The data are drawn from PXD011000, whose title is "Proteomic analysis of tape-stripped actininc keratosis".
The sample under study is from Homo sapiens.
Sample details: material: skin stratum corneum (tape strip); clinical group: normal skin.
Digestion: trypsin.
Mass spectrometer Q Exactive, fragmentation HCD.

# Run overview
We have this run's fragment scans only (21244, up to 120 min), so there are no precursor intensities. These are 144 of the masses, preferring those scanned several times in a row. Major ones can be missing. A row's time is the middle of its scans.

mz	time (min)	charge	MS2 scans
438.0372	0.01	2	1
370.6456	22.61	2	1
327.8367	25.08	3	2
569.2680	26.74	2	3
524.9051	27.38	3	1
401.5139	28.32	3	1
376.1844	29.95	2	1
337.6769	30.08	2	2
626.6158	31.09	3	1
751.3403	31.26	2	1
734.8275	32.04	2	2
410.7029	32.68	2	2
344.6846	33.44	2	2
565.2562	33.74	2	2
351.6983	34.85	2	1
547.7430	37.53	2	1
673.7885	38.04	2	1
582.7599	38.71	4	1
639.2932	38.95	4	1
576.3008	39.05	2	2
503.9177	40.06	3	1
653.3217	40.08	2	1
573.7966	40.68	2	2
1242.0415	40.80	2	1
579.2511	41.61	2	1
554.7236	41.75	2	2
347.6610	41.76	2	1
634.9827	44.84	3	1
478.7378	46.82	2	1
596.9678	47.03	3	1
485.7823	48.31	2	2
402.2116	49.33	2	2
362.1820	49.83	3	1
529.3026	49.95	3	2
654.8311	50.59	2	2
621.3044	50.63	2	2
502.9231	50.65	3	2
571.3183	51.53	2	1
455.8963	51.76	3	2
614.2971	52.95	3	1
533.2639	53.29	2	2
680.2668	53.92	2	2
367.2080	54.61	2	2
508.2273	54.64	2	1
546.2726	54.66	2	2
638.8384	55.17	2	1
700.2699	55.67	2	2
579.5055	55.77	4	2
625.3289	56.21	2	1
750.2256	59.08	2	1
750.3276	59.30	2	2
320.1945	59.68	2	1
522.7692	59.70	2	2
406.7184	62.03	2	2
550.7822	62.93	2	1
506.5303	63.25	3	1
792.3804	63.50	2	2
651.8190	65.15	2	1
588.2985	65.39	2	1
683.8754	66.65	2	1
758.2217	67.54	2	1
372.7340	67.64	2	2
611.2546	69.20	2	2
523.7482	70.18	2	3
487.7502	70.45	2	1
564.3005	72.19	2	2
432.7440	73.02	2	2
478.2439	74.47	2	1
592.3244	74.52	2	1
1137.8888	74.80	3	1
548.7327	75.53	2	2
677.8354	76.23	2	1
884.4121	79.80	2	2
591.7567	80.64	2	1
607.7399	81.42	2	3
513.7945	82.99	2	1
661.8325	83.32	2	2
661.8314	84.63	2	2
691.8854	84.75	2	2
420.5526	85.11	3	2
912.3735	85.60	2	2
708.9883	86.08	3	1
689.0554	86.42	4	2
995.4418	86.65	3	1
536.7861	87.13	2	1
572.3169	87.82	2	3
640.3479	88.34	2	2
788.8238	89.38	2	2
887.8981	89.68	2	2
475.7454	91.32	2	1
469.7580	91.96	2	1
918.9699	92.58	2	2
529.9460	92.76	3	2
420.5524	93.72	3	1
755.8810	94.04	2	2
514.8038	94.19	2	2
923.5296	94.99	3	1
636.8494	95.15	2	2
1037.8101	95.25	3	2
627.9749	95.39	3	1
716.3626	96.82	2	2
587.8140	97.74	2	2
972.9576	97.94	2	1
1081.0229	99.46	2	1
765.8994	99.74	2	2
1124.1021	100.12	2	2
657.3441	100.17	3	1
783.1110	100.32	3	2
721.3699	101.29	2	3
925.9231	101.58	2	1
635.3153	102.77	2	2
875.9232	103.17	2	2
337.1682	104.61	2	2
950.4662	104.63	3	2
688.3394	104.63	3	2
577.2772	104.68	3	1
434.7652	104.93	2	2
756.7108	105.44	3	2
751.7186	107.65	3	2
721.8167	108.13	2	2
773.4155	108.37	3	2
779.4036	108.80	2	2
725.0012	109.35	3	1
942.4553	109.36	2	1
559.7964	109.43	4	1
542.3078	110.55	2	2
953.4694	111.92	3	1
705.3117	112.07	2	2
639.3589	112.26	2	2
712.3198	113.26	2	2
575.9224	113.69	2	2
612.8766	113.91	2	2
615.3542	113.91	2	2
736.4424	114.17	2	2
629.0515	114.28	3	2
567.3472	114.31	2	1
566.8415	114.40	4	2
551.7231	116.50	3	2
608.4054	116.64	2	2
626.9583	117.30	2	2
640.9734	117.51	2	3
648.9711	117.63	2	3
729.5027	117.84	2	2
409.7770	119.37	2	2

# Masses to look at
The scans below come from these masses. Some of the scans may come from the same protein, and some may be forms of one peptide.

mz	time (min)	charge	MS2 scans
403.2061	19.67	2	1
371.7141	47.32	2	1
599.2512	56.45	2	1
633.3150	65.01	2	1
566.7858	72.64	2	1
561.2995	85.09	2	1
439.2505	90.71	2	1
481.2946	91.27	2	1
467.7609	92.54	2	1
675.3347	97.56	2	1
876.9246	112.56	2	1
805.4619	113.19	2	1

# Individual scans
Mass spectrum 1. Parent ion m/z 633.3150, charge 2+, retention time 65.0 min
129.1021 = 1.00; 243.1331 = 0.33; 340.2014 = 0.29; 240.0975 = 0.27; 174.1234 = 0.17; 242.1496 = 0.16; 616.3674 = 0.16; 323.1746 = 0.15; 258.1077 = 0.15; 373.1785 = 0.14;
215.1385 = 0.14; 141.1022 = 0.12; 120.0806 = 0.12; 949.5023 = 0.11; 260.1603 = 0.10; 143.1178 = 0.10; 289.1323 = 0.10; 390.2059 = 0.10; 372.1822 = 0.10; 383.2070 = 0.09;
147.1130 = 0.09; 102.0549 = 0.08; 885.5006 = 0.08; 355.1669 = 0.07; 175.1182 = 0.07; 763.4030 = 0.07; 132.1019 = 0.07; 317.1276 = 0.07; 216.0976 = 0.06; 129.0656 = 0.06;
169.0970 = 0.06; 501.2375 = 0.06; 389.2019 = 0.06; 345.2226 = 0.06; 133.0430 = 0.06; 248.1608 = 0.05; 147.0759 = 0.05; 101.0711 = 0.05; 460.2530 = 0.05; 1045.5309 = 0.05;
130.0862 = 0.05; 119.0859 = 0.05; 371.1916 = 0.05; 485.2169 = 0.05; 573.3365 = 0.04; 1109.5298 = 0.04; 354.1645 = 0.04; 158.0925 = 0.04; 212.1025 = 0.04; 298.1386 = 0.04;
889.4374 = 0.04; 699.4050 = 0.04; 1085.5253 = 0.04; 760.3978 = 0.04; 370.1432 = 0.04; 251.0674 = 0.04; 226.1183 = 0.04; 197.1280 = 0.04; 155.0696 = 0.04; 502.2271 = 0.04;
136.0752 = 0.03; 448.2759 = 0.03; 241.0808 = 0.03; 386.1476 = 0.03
Matches: {"[Carbamidomethyl]-VC[Carbamidomethyl]SVM[Oxidation]PASITK": "90%"}
From: Proactivator polypeptide-like 1 (PSAPL1, Q6NUJ1)
Annotation:
147.1130  y1
248.1608  y2
448.2759  y4
260.1603  y5++
616.3674  y6
763.4030  y7
949.5023  y9
1109.5298  y10
317.1276  b2
130.0862  y1-NH3
699.4050  y7-CH4SO
885.5006  y9-CH4SO
1045.5309  y10-CH4SO
386.1476  b3-H2O
485.2169  b4-H2O
129.1021  a1
289.1323  a2
133.0430  Imm-C(cam)

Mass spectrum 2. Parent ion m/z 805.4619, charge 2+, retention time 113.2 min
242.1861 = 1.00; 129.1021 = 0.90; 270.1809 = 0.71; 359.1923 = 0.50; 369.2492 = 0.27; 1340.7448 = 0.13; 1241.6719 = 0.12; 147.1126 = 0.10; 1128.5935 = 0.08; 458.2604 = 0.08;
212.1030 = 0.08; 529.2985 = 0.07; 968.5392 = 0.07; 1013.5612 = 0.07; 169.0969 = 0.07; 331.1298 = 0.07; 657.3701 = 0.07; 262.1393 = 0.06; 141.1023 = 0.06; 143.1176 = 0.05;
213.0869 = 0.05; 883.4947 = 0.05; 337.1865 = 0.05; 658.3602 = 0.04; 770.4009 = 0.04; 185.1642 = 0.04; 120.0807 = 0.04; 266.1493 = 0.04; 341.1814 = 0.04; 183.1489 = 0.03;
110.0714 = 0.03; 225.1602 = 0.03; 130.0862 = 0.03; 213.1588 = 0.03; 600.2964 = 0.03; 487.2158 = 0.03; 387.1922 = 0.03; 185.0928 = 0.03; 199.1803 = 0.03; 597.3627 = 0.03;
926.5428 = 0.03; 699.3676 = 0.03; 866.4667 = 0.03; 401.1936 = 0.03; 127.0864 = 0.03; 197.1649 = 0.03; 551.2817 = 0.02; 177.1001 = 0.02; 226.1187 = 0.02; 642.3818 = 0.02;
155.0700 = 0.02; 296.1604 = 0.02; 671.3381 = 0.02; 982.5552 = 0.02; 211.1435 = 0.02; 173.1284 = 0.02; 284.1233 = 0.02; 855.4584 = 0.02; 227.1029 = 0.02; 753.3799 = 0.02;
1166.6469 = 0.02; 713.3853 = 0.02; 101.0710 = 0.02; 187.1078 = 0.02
Matches: {"[Carbamidomethyl]-VLVLDSGNLIAVPDK": "70%"}
From: Interleukin-37 (IL37, Q9NZH6), if the peptide is right
Annotation:
147.1126  y1
262.1393  y2
359.1923  y3
458.2604  y4
529.2985  y5
642.3818  y6
1013.5612  y10
1128.5935  y11
1241.6719  y12
1340.7448  y13
270.1809  b2
369.2492  b3
597.3627  b5
855.4584  b8
968.5392  b9
130.0862  y1-NH3
341.1814  y3-H2O
129.1021  a1
242.1861  a2
185.0928  int PD-CO
185.1642  int LV-CO
213.0869  int PD
213.1588  int LV

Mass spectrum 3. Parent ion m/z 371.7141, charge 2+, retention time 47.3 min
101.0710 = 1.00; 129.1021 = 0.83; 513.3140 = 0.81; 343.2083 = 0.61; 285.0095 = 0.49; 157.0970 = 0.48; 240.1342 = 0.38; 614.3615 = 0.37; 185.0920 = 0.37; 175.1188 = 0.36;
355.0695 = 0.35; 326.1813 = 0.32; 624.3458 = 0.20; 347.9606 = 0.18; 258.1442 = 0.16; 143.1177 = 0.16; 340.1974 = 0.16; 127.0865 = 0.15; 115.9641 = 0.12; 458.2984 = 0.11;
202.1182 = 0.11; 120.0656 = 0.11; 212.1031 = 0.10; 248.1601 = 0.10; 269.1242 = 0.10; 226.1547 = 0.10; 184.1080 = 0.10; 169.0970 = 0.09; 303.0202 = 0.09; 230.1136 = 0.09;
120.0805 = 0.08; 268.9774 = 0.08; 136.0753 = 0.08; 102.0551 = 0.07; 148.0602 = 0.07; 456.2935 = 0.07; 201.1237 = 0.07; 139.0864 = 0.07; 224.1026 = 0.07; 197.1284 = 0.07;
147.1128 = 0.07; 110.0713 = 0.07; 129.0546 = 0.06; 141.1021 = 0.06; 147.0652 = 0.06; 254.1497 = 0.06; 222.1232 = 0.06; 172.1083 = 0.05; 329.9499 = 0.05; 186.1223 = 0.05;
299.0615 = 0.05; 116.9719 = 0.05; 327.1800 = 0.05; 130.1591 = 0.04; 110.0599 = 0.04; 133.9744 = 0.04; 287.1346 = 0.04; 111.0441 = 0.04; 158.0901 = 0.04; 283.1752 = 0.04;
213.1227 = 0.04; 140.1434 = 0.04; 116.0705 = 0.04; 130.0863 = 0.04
Matches: {"[Carbamidomethyl]-ATGIPAR": "85%"}
From: Immunoglobulin kappa variable 3D-11 (IGKV3D-11, A0A0A0MRZ8) (or a close relative)
Annotation:
175.1188  y1
343.2083  y3
456.2935  y4
513.3140  y5
614.3615  y6
230.1136  b2
287.1346  b3
158.0901  y1-NH3
326.1813  y3-NH3
212.1031  b2-H2O
269.1242  b3-H2O
101.0710  a1
202.1182  a2

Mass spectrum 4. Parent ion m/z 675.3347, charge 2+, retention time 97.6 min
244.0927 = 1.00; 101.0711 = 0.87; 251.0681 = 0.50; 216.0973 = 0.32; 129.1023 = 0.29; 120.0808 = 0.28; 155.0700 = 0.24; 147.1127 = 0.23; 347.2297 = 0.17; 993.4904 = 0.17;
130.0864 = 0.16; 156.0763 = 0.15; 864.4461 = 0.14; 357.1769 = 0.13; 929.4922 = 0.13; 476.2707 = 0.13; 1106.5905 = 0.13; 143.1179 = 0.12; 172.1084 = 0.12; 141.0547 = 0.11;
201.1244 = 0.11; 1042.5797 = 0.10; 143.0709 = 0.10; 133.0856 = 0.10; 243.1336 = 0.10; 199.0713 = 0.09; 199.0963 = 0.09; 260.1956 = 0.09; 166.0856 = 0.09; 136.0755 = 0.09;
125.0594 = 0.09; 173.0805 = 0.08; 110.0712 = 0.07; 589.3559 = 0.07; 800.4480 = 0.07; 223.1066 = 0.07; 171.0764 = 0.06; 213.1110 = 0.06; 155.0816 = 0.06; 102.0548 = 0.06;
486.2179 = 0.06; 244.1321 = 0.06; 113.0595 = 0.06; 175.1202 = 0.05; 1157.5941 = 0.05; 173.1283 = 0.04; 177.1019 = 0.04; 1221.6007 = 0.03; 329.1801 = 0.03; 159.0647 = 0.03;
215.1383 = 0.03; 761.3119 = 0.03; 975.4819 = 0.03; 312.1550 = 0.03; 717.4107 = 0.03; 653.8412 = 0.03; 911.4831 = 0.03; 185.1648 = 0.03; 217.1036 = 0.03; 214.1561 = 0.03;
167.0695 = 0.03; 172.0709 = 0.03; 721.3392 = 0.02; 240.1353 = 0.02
Matches: {"[Carbamidomethyl]-ADLEM[Oxidation]QIESLK": "85%"}
From: Keratin, type I cytoskeletal 14 (KRT14, P02533) (or a close relative)
Annotation:
147.1127  y1
260.1956  y2
347.2297  y3
476.2707  y4
589.3559  y5
717.4107  y6
864.4461  y7
993.4904  y8
1221.6007  y10
244.0927  b2
357.1769  b3
486.2179  b4
761.3119  b6
129.1023  y1-H2O
130.0864  y1-NH3
800.4480  y7-CH4SO
929.4922  y8-CH4SO
975.4819  y8-H2O
1042.5797  y9-CH4SO
101.0711  a1
216.0973  a2
329.1801  a3
173.1283  int SL-CO
201.1244  int SL
215.1383  int LE-CO
243.1336  int LE
102.0548  Imm-E

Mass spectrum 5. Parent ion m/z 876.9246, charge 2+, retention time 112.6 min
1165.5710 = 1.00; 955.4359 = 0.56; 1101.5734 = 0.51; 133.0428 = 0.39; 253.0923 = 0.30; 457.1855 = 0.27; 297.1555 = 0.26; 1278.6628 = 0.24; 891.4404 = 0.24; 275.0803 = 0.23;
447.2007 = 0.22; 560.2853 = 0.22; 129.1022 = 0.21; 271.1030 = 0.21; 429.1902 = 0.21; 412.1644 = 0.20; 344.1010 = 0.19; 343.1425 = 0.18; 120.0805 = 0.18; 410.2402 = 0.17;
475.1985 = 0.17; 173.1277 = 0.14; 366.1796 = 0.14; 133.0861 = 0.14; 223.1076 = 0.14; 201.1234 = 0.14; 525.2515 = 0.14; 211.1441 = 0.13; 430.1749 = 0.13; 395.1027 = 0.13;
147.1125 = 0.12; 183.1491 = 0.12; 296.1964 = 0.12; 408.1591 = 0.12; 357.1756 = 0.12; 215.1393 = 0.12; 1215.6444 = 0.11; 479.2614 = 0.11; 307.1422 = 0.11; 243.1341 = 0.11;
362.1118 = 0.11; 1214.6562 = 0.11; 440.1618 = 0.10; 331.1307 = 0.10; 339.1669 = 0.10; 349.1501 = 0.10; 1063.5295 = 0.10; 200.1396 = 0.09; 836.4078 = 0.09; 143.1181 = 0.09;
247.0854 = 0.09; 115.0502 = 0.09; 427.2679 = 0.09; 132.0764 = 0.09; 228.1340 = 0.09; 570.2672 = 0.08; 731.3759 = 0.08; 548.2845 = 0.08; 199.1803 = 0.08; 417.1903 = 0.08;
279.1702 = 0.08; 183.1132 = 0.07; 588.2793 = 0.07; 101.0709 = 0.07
Matches: {"GGC[Carbamidomethyl]SILPLPYM[Oxidation]IQC[Carbamidomethyl]K": "99%"}
From: Proactivator polypeptide-like 1 (PSAPL1, Q6NUJ1)
Annotation:
147.1125  y1
307.1422  y2
548.2845  y4
955.4359  y7
1165.5710  y9
1278.6628  y10
115.0502  b2
275.0803  b3
362.1118  b4
475.1985  b5
588.2793  b6
129.1022  y1-H2O
417.1903  y3-H2O
891.4404  y7-CH4SO
1101.5734  y9-CH4SO
1214.6562  y10-CH4SO
731.3759  y12-NH3++
344.1010  b4-H2O
457.1855  b5-H2O
570.2672  b6-H2O
247.0854  a3
447.2007  a5
560.2853  a6
408.1591  int PYM[Oxidation]
101.0709  Imm-Q
133.0428  Imm-C(cam)

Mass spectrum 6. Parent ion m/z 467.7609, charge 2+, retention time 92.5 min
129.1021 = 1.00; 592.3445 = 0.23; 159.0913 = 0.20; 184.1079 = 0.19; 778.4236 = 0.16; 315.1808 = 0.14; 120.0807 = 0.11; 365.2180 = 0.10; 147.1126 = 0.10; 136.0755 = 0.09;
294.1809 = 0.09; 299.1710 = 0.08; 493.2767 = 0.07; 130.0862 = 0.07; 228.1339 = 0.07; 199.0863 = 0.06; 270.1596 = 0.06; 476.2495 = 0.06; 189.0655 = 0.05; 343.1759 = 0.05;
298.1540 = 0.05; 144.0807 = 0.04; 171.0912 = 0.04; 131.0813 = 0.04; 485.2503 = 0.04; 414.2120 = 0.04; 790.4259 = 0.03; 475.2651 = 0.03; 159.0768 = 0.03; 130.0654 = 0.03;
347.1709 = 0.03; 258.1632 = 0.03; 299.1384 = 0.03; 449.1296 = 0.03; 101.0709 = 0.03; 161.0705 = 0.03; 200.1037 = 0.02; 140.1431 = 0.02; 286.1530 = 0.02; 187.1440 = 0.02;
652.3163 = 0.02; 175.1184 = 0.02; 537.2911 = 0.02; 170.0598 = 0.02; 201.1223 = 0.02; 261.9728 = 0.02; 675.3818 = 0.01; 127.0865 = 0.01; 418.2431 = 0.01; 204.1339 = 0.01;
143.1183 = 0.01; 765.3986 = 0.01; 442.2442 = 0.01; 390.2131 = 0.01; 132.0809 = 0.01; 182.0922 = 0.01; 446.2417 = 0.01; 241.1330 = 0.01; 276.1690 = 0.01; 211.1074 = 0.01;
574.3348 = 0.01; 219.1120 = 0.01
Matches: {"[Carbamidomethyl]-VWVQAFK": "85%"}
From: Lysosome-associated membrane glycoprotein 1 (LAMP1, P11279)
Annotation:
147.1126  y1
294.1809  y2
365.2180  y3
493.2767  y4
592.3445  y5
778.4236  y6
343.1759  b2
442.2442  b3
130.0862  y1-NH3
276.1690  y2-H2O
475.2651  y4-H2O
476.2495  y4-NH3
129.1021  a1
315.1808  a2
200.1037  int QA
219.1120  int AF
228.1339  int VQ
286.1530  int WV
299.1710  int VQA
347.1709  int QAF
414.2120  int WVQ
446.2417  int VQAF
485.2503  int WVQA
101.0709  Imm-Q
120.0807  Imm-F
159.0913  Imm-W

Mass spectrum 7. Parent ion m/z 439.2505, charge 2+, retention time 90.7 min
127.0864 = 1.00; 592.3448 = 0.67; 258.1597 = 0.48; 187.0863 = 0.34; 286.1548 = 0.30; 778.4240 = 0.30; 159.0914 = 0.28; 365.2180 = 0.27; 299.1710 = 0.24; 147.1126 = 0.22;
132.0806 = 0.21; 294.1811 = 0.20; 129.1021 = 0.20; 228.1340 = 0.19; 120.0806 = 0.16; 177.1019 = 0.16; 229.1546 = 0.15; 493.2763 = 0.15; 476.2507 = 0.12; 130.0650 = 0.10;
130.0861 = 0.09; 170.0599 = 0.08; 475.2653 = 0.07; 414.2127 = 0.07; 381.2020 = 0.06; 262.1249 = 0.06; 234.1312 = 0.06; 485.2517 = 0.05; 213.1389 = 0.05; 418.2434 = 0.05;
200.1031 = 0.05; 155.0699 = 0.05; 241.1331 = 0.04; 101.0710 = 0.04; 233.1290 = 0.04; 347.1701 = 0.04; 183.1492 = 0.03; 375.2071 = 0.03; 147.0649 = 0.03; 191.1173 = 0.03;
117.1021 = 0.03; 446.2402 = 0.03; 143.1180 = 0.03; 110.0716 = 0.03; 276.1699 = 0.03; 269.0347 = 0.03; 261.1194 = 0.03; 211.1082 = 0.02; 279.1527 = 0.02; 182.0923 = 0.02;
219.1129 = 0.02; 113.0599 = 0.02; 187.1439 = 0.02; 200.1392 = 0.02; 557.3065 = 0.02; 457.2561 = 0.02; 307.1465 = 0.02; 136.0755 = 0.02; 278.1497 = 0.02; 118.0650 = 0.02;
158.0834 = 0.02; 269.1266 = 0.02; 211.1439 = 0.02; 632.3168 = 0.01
Relative to scan 6, the neutral mass is about 57.02 Da lighter. Recurring here: scan 6's y1, y2, y3, y4, y5 and y6. Shifted by that mass: scan 6's b2 to 286.1548.
Matches: {"VWVQAFK": "99%"}
From: Lysosome-associated membrane glycoprotein 1 (LAMP1, P11279)
Annotation:
147.1126  y1
294.1811  y2
365.2180  y3
493.2763  y4
592.3448  y5
778.4240  y6
286.1548  b2
129.1021  y1-H2O
130.0861  y1-NH3
276.1699  y2-H2O
475.2653  y4-H2O
476.2507  y4-NH3
381.2020  y6-NH3++
258.1597  a2
191.1173  int AF-CO
200.1031  int QA
200.1392  int VQ-CO
219.1129  int AF
228.1340  int VQ
299.1710  int VQA
347.1701  int QAF
414.2127  int WVQ
446.2402  int VQAF
485.2517  int WVQA
101.0710  Imm-Q
120.0806  Imm-F
159.0914  Imm-W

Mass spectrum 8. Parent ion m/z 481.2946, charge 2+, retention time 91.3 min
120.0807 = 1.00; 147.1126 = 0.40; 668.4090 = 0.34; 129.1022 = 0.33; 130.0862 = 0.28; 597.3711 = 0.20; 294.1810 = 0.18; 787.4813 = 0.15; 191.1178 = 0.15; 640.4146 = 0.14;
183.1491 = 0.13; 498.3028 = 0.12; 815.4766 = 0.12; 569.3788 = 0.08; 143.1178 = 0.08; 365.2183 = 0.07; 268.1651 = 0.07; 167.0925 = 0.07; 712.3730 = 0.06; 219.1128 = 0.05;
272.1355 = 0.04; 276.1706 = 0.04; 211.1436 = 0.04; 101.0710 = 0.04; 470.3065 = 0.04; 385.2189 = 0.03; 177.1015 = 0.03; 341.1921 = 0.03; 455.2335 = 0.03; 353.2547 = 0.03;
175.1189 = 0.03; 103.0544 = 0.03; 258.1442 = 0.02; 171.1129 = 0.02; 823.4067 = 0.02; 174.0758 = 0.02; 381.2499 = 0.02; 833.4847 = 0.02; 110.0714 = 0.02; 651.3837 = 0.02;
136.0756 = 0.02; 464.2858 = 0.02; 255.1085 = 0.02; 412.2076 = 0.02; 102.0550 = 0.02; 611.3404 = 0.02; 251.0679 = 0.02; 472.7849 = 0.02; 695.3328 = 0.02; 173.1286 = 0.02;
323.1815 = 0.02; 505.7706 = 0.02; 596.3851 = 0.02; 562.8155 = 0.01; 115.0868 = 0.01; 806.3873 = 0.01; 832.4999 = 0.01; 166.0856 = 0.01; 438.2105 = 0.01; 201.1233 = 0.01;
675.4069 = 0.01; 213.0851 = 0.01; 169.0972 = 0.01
Matches: {"RDILVAFK": "99%"}
From: Proactivator polypeptide-like 1 (PSAPL1, Q6NUJ1)
Annotation:
147.1126  y1
294.1810  y2
365.2183  y3
464.2858  y4
272.1355  b2
385.2189  b3
498.3028  b4
597.3711  b5
668.4090  b6
815.4766  b7
129.1022  y1-H2O
130.0862  y1-NH3
276.1706  y2-H2O
255.1085  b2-NH3
651.3837  b6-NH3
470.3065  a4
569.3788  a5
640.4146  a6
787.4813  a7
472.7849  precursor-NH3++
143.1178  int VA-CO
171.1129  int VA
191.1178  int AF-CO
219.1128  int AF
120.0807  Imm-F

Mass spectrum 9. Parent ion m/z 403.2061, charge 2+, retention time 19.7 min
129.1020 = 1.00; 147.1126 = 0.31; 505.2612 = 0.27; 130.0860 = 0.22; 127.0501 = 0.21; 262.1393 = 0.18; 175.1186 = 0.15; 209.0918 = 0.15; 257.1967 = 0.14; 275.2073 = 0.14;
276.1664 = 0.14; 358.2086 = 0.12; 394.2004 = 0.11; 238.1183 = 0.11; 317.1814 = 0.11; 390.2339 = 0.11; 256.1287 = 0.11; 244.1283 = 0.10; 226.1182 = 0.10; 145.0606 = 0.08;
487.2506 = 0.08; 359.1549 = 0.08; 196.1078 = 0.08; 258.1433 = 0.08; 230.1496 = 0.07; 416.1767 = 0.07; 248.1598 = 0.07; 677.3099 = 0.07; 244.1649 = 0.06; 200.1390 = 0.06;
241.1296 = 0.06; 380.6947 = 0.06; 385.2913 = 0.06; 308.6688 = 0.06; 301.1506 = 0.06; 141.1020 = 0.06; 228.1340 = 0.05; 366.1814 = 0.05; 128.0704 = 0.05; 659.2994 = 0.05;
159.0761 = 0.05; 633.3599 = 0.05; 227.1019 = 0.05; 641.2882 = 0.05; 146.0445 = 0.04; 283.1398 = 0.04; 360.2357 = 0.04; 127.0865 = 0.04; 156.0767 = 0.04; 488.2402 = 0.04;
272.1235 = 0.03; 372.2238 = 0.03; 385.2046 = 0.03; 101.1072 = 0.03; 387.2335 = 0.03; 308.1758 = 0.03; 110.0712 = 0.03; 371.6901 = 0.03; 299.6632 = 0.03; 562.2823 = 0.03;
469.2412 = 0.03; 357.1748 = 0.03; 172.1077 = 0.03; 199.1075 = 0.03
Matches: {"GDKKDDK": "55%"}
Annotation:
147.1126  y1
262.1393  y2
505.2612  y4
633.3599  y5
317.1814  y5++
301.1506  b3
659.2994  b6
129.1020  y1-H2O
130.0860  y1-NH3
244.1283  y2-H2O
359.1549  y3-H2O
487.2506  y4-H2O
308.1758  y5-H2O++
308.6688  y5-NH3++
366.1814  y6-NH3++
283.1398  b3-H2O
641.2882  b6-H2O
145.0606  a2
394.2004  precursor-H2O++
372.2238  int DKK
101.1072  Imm-K

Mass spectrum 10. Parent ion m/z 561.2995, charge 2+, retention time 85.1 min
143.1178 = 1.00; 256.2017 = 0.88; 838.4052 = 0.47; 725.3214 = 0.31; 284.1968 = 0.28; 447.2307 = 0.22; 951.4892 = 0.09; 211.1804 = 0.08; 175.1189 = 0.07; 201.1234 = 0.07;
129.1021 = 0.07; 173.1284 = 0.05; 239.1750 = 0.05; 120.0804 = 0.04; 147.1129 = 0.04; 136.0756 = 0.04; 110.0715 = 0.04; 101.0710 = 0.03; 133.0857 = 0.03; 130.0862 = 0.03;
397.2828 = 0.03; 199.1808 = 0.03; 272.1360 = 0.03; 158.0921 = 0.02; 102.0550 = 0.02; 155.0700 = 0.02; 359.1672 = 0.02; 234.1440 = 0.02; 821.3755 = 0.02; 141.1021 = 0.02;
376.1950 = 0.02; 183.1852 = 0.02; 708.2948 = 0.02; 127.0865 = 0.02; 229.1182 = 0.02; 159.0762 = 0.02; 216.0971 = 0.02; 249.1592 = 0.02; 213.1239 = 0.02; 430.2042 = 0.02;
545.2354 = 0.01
Matches: {"[Carbamidomethyl]-LLIYDASNR": "90%"}
From: Immunoglobulin kappa variable 3D-11 (IGKV3D-11, A0A0A0MRZ8) (or a close relative)
Annotation:
175.1189  y1
376.1950  y3
447.2307  y4
725.3214  y6
838.4052  y7
951.4892  y8
284.1968  b2
397.2828  b3
158.0921  y1-NH3
272.1360  y2-NH3
359.1672  y3-NH3
430.2042  y4-NH3
545.2354  y5-NH3
708.2948  y6-NH3
821.3755  y7-NH3
143.1178  a1
256.2017  a2
159.0762  int AS
136.0756  Imm-Y

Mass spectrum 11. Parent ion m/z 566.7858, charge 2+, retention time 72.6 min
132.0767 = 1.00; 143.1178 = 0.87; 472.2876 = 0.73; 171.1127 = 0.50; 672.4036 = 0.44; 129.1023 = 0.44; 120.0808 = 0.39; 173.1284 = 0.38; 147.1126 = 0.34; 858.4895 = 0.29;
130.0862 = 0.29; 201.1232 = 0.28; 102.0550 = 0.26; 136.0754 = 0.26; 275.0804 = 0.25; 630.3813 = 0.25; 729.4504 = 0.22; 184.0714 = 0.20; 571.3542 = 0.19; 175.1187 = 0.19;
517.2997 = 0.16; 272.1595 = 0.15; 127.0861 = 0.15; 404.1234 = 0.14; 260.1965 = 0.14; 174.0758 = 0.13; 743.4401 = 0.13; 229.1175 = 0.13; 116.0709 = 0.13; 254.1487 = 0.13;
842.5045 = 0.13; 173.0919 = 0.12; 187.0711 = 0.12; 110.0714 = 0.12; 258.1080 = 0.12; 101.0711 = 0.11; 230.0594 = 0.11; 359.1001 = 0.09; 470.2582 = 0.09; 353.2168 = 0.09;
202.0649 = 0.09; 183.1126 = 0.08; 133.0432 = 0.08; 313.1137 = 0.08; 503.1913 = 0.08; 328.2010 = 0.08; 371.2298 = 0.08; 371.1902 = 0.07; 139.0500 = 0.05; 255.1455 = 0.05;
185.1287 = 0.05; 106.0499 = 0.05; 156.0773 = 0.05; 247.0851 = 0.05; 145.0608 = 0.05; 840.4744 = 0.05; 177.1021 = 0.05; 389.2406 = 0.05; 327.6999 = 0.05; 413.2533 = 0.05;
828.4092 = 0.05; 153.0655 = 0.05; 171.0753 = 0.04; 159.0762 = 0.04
Matches: {"[Carbamidomethyl]-GC[Carbamidomethyl]EVIQEIK": "85%"}
From: RNA-binding protein RO60 (RO60, P10155)
Annotation:
147.1126  y1
260.1965  y2
389.2406  y3
517.2997  y4
630.3813  y5
729.4504  y6
858.4895  y7
275.0804  b2
404.1234  b3
503.1913  b4
129.1023  y1-H2O
130.0862  y1-NH3
371.2298  y3-H2O
840.4744  y7-H2O
247.0851  a2
371.1902  int IQE
470.2582  int EVIQ
101.0711  Imm-Q
102.0550  Imm-E
133.0432  Imm-C(cam)

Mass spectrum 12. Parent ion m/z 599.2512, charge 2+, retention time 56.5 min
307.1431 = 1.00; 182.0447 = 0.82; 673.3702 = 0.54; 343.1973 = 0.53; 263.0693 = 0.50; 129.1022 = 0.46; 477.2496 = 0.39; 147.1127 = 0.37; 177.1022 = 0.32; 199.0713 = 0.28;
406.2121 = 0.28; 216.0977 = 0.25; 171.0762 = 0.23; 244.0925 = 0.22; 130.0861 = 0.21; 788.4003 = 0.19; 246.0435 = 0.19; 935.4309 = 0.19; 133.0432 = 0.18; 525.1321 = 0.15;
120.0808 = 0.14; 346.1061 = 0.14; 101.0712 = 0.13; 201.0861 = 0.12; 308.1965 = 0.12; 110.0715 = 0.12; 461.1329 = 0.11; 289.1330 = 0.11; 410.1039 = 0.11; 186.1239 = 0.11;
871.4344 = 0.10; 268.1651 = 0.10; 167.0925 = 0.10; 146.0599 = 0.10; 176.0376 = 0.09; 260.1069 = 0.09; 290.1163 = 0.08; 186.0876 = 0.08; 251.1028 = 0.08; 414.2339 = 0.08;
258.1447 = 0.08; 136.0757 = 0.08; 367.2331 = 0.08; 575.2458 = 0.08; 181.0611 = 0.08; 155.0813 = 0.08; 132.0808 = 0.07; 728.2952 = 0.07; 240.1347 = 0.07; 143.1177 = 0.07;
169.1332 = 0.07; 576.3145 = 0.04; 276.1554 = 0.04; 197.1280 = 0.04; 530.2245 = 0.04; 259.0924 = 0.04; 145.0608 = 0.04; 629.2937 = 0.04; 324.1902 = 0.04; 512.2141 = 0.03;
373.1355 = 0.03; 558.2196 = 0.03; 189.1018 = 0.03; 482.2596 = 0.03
Matches: {"DM[Oxidation]M[Oxidation]DPVAVC[Carbamidomethyl]K": "99%"}
From: Proactivator polypeptide-like 1 (PSAPL1, Q6NUJ1)
Annotation:
147.1127  y1
307.1431  y2
406.2121  y3
477.2496  y4
576.3145  y5
673.3702  y6
788.4003  y7
935.4309  y8
263.0693  b2
410.1039  b3
525.1321  b4
129.1022  y1-H2O
130.0861  y1-NH3
289.1330  y2-H2O
290.1163  y2-NH3
871.4344  y8-CH4SO
199.0713  b2-CH4SO
346.1061  b3-CH4SO
461.1329  b4-CH4SO
728.2952  b7-CH4SO
268.1651  int PVA
367.2331  int PVAV
133.0432  Imm-C(cam)

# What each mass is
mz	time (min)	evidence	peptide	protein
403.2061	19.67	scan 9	GDKKDDK (uncertain)	-
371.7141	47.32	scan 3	[Carbamidomethyl]-ATGIPAR	IGKV3D-11 (or a close relative)
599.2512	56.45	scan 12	DM[Oxidation]M[Oxidation]DPVAVC[Carbamidomethyl]K	PSAPL1
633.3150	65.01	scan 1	[Carbamidomethyl]-VC[Carbamidomethyl]SVM[Oxidation]PASITK	PSAPL1
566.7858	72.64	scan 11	[Carbamidomethyl]-GC[Carbamidomethyl]EVIQEIK	RO60
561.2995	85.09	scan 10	[Carbamidomethyl]-LLIYDASNR	IGKV3D-11 (or a close relative)
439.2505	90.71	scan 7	VWVQAFK	LAMP1
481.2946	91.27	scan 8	RDILVAFK	PSAPL1
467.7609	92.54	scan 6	[Carbamidomethyl]-VWVQAFK	LAMP1
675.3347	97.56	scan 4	[Carbamidomethyl]-ADLEM[Oxidation]QIESLK	KRT14 (or a close relative)
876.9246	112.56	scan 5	GGC[Carbamidomethyl]SILPLPYM[Oxidation]IQC[Carbamidomethyl]K	PSAPL1
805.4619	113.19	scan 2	[Carbamidomethyl]-VLVLDSGNLIAVPDK (uncertain)	IL37, if the peptide is right

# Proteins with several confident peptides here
- Scans 1, 5, 8 and 12: 4 peptides of Proactivator polypeptide-like 1 (PSAPL1, Q6NUJ1). These scans cover residues 324-334, 417-439 and 455-464 of its 521 residues.
- Scans 3 and 10: 2 peptides of Immunoglobulin kappa variable 3D-11 (IGKV3D-11, A0A0A0MRZ8). These scans cover residues 66-81 of its 115 residues. Each could also come from a close relative.